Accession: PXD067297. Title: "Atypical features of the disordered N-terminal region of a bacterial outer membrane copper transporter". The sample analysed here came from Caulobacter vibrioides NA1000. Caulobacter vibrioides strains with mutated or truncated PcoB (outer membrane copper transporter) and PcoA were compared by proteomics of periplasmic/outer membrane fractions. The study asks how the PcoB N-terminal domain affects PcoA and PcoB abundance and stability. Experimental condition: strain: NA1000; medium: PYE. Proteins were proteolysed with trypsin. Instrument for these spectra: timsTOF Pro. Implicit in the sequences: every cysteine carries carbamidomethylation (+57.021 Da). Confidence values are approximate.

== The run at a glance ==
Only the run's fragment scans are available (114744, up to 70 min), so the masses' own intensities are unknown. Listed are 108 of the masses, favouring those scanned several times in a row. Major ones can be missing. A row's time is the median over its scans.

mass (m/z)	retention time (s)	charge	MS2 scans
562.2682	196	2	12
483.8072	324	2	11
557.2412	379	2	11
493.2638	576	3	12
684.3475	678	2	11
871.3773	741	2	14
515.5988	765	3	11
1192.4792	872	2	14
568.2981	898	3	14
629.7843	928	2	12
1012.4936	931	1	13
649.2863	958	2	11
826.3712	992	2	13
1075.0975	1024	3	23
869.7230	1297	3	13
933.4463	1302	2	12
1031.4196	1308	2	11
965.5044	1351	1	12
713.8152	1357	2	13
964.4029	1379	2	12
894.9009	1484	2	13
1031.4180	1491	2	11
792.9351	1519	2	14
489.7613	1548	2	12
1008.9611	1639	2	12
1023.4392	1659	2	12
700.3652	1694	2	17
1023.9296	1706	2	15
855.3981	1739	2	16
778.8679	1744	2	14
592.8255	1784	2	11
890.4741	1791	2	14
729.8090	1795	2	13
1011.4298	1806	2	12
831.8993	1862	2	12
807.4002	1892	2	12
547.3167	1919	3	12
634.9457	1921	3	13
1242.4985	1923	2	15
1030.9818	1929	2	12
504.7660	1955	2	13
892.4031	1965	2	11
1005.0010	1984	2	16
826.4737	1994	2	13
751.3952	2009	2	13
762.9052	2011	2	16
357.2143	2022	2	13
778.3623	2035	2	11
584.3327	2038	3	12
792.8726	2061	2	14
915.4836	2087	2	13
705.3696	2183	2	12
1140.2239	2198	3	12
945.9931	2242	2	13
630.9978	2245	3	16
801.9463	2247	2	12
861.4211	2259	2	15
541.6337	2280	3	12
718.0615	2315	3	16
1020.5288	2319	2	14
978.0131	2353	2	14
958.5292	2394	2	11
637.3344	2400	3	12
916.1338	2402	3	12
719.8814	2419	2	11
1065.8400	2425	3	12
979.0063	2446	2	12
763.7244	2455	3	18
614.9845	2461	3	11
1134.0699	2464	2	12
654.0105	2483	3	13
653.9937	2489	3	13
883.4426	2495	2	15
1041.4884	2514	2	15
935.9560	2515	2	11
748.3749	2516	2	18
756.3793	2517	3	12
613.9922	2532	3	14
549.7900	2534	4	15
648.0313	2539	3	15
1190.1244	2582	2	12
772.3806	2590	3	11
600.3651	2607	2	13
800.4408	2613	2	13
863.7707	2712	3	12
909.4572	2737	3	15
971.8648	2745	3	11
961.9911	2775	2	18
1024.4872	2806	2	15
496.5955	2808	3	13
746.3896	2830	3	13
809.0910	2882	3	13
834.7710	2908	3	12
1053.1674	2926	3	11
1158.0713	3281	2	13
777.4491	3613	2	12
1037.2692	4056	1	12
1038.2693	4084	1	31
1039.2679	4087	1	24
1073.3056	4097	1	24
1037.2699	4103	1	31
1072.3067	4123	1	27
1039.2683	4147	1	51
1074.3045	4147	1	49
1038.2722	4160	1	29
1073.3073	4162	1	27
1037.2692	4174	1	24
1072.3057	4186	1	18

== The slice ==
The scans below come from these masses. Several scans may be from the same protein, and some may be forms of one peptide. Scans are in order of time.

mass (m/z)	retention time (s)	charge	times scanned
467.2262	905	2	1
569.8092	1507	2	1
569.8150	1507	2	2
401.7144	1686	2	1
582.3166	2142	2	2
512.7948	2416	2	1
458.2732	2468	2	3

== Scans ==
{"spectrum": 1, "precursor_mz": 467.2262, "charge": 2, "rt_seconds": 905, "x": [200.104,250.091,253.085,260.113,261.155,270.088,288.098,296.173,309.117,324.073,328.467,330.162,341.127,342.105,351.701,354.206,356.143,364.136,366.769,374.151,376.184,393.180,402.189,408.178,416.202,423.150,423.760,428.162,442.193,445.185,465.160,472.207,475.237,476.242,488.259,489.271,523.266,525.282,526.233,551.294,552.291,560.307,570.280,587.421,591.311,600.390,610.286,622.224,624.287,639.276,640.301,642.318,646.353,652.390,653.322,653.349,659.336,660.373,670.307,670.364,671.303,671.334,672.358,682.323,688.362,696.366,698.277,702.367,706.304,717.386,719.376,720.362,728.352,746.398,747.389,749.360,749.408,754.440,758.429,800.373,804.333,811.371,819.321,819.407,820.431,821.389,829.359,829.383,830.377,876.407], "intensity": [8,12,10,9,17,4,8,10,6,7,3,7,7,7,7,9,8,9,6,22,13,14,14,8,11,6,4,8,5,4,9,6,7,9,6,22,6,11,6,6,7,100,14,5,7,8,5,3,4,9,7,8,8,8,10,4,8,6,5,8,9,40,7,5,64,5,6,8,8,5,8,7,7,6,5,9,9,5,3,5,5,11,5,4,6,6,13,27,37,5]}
Potential peptides:
#1 NMQALDGGK (99%)
Source protein: Zinc metalloprotease (CCNA_00921, A0A0H3C6T5)
Peak labels: y3 at 261.155; b3-H2O at 356.143; b3 at 374.151; y4 at 376.184; b4-NH3 at 428.162; b4 at 445.185; y5 at 489.271; y6 at 560.307; y7-H2O at 670.364; y7-NH3 at 671.334; y7 at 688.362; y8 at 819.407

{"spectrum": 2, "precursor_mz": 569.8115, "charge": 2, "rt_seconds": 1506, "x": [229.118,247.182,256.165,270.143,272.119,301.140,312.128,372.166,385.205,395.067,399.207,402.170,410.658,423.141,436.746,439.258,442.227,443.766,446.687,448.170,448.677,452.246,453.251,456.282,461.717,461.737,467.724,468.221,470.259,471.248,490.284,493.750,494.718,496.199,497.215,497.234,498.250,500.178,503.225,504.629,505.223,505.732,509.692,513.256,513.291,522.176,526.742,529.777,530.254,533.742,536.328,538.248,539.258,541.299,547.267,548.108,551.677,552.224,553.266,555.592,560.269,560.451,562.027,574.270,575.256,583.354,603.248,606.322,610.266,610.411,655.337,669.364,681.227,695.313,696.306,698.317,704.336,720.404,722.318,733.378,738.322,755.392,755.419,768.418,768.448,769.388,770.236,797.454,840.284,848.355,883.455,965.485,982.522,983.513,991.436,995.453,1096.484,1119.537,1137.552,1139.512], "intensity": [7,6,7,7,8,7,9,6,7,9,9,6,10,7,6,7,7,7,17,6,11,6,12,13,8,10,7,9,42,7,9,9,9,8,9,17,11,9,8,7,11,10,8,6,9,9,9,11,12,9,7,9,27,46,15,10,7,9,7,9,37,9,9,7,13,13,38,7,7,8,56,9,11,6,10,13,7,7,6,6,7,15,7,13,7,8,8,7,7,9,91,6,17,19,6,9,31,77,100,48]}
Potential peptides:
#1 GVVDINAPPEK (99%)
Source protein: Polyketide cyclase/lipid transport protein (CCNA_02117, A0A0H3CB55)
Peak labels: b3 at 256.165; y8^2 at 442.227; y4-H2O at 452.246; y4 at 470.259; y5 at 541.299; y6 at 655.337; b7 at 669.364; y7 at 768.418; y8 at 883.455; y9-NH3 at 965.485; y9 at 982.522

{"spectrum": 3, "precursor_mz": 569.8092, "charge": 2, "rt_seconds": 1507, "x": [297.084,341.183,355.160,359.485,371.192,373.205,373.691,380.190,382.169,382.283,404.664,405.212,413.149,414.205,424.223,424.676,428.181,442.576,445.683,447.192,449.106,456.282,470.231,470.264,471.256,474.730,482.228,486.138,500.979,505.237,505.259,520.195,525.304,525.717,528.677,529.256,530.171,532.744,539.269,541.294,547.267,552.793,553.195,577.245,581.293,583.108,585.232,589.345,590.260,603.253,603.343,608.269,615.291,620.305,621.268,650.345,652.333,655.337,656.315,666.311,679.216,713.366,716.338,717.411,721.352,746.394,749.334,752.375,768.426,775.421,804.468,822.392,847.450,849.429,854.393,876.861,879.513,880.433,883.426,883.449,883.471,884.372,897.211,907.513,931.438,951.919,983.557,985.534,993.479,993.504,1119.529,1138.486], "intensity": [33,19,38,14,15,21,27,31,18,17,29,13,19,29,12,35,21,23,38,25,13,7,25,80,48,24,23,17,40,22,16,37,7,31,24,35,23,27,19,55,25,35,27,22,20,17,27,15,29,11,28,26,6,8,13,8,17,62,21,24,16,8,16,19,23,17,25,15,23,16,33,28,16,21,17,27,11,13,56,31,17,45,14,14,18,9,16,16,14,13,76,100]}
The same precursor as scan 2 and at about the same time. The peaks in common include scan 2's y4, y5, y6, y7 and y8.
Potential peptides:
#1 GVVDINAPPEK (90%)
Source protein: Polyketide cyclase/lipid transport protein (CCNA_02117, A0A0H3CB55)
Peak labels: b4 at 371.192; y3 at 373.205; y4 at 470.264; y5 at 541.294; b6-NH3 at 581.293; b7-NH3 at 652.333; y6 at 655.337; y7 at 768.426; y8 at 883.449

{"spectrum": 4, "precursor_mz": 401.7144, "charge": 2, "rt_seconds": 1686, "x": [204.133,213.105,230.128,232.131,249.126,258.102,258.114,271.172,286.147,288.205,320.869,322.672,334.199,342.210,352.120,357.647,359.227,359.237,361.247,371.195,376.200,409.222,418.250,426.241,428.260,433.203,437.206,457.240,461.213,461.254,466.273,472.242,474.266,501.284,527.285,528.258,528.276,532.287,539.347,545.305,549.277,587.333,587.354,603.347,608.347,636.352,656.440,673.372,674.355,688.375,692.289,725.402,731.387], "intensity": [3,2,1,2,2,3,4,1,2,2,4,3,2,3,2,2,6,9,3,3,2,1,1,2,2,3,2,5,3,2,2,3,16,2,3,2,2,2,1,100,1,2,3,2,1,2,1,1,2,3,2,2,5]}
Potential peptides:
#1 AWADALR (99%)
Source protein: Zinc metalloprotease (CCNA_00921, A0A0H3C6T5)
Peak labels: a2 at 230.128; y2-NH3 at 271.172; y2 at 288.205; y3-NH3 at 342.210; y3 at 359.237; internal ADAL at 371.195; y4-NH3 at 457.240; y4 at 474.266; y5-H2O at 527.285; y5-NH3 at 528.276; y5 at 545.305; y6 at 731.387

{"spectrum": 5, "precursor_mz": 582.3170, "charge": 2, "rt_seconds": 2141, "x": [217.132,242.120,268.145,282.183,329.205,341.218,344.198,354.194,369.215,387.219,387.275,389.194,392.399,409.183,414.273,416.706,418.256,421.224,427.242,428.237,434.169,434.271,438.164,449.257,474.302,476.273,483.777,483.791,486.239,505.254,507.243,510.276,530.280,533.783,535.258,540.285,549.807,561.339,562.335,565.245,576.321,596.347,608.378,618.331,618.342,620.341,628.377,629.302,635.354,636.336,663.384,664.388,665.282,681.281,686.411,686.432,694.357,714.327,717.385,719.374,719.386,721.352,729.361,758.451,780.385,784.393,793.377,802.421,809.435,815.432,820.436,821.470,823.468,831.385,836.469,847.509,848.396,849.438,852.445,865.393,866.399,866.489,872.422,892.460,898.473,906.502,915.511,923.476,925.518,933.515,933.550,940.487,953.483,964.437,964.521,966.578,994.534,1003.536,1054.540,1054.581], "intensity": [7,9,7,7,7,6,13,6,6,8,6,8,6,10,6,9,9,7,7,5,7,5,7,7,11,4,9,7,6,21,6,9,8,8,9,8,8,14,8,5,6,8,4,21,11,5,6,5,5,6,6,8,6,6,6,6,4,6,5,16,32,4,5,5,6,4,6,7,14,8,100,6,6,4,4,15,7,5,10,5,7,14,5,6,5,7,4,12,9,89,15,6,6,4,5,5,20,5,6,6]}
Potential peptides:
#1 VMITTLAVCR (99%)
Source protein: Polyketide cyclase/lipid transport protein (CCNA_02117, A0A0H3CB55)
Peak labels: b3 at 344.198; b4-H2O at 427.242; y4 at 505.254; y5 at 618.342; y6 at 719.386; y7-H2O at 802.421; y7 at 820.436; y8-H2O at 915.511; y8 at 933.515

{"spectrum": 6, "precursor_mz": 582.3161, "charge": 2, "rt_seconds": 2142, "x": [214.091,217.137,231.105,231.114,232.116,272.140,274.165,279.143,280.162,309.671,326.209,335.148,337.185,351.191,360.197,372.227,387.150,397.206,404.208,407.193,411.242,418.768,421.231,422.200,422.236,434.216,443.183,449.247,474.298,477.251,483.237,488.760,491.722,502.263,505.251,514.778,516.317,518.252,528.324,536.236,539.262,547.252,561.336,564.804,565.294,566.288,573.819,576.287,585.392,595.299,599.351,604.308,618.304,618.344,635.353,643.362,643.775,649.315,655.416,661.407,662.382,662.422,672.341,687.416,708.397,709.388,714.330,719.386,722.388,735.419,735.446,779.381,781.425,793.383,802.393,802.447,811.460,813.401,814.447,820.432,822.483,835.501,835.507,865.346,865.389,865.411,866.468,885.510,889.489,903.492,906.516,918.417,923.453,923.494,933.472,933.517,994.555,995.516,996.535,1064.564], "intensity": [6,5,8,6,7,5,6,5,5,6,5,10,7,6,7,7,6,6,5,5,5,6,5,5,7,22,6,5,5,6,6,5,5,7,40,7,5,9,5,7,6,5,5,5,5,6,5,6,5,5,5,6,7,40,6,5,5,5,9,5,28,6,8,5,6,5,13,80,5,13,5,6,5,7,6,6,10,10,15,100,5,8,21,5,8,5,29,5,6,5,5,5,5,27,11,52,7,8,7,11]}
Same precursor as scan 5 and at about the same time. Shared peaks include scan 5's y4, y5, y6, y7 and y8.
Potential peptides:
#1 VMITTLAVCR (99%)
Source protein: Polyketide cyclase/lipid transport protein (CCNA_02117, A0A0H3CB55)
Peak labels: b2 at 231.114; y5^2 at 309.671; y2 at 335.148; y6-H2O^2 at 351.191; y6^2 at 360.197; y3 at 434.216; y4 at 505.251; y5 at 618.344; y6 at 719.386; b8-H2O at 811.460; y7 at 820.432; y8 at 933.517; y9 at 1064.564
Probable co-eluting peptide: GLAGGFTSSIVR [z=2] - y4 at 474.298; y5 at 561.336; b7 at 604.308; y6 at 662.382; y8 at 866.468; y9 at 923.494

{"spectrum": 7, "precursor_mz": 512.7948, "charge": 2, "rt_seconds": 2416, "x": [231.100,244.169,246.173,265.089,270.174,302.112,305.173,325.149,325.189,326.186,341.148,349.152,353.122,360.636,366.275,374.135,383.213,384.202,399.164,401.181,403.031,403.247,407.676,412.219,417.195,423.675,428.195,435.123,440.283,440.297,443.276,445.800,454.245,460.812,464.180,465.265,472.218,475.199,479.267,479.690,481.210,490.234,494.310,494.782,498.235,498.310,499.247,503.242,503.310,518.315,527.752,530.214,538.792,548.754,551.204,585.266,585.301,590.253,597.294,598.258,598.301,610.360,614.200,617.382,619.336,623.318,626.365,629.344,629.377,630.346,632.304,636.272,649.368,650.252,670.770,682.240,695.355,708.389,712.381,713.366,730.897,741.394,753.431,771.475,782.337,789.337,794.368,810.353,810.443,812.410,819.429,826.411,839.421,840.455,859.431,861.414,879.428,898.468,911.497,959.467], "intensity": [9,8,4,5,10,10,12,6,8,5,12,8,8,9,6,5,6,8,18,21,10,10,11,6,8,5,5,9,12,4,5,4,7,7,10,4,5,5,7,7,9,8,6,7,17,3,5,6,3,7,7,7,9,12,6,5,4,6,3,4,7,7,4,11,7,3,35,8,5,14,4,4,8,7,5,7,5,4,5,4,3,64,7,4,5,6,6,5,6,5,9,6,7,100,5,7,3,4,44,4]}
Potential peptides:
#1 LAVDWPVPK (99%)
Source protein: Polyketide cyclase/lipid transport protein (CCNA_02117, A0A0H3CB55)
Peak labels: y2 at 244.169; y5-NH3^2 at 305.173; internal DWP at 399.164; internal VDW at 401.181; y7-NH3^2 at 412.219; y4 at 440.283; internal AVDW at 472.218; internal VDWP at 498.235; b5 at 585.301; y5 at 626.365; y6 at 741.394; y7 at 840.455; y8 at 911.497

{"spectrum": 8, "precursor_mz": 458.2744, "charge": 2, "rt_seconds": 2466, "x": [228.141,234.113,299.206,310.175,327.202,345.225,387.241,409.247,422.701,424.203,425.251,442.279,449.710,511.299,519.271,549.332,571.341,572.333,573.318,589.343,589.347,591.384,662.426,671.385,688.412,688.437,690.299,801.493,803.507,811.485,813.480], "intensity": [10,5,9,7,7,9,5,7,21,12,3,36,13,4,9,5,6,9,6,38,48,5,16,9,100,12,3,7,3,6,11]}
Potential peptides:
#1 NLVFPGLR (99%)
Source protein: Polyketide cyclase/lipid transport protein (CCNA_02117, A0A0H3CB55)
Peak labels: a3 at 299.206; b3-NH3 at 310.175; b3 at 327.202; y3 at 345.225; y4-NH3 at 425.251; y4 at 442.279; y5 at 589.347; y6-NH3 at 671.385; y6 at 688.412; y7 at 801.493

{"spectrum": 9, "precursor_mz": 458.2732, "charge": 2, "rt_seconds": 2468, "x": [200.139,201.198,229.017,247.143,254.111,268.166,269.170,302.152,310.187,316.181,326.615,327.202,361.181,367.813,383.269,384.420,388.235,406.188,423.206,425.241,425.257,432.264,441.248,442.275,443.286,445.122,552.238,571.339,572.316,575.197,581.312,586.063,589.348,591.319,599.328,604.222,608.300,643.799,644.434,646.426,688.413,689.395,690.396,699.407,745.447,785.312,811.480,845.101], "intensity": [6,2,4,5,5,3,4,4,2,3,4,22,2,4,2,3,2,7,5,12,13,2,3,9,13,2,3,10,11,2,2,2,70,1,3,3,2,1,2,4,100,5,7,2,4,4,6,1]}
Same precursor as scan 8 and at about the same time. Shared peaks include scan 8's b3, y4, y5 and y6.
Potential peptides:
#1 NLVFPGLR (90%)
Source protein: Polyketide cyclase/lipid transport protein (CCNA_02117, A0A0H3CB55)
Peak labels: a2 at 200.139; internal VF at 247.143; internal PGL at 268.166; internal FPG at 302.152; b3 at 327.202; y4-NH3 at 425.257; y4 at 442.275; y5-NH3 at 572.316; y5 at 589.348; y6 at 688.413

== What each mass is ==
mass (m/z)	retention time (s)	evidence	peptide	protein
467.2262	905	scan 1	NMQALDGGK	Zinc metalloprotease (A0A0H3C6T5)
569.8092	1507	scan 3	GVVDINAPPEK	Polyketide cyclase/lipid transport protein (A0A0H3CB55)
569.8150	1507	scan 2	GVVDINAPPEK	Polyketide cyclase/lipid transport protein (A0A0H3CB55)
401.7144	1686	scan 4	AWADALR	Zinc metalloprotease (A0A0H3C6T5)
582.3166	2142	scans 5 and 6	VMITTLAVCR	Polyketide cyclase/lipid transport protein (A0A0H3CB55)
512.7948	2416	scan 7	LAVDWPVPK	Polyketide cyclase/lipid transport protein (A0A0H3CB55)
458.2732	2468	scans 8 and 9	NLVFPGLR	Polyketide cyclase/lipid transport protein (A0A0H3CB55)

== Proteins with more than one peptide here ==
- Scans 1 and 4: 2 peptides of Zinc metalloprotease (CCNA_00921, A0A0H3C6T5). These scans cover residues 47-53 and 215-223 of its 251 residues.
- Scans 2, 3, 5, 6, 7, 8 and 9: 4 peptides of Polyketide cyclase/lipid transport protein (CCNA_02117, A0A0H3CB55). These scans cover residues 60-70, 83-92, 112-119 and 167-175 of its 198 residues.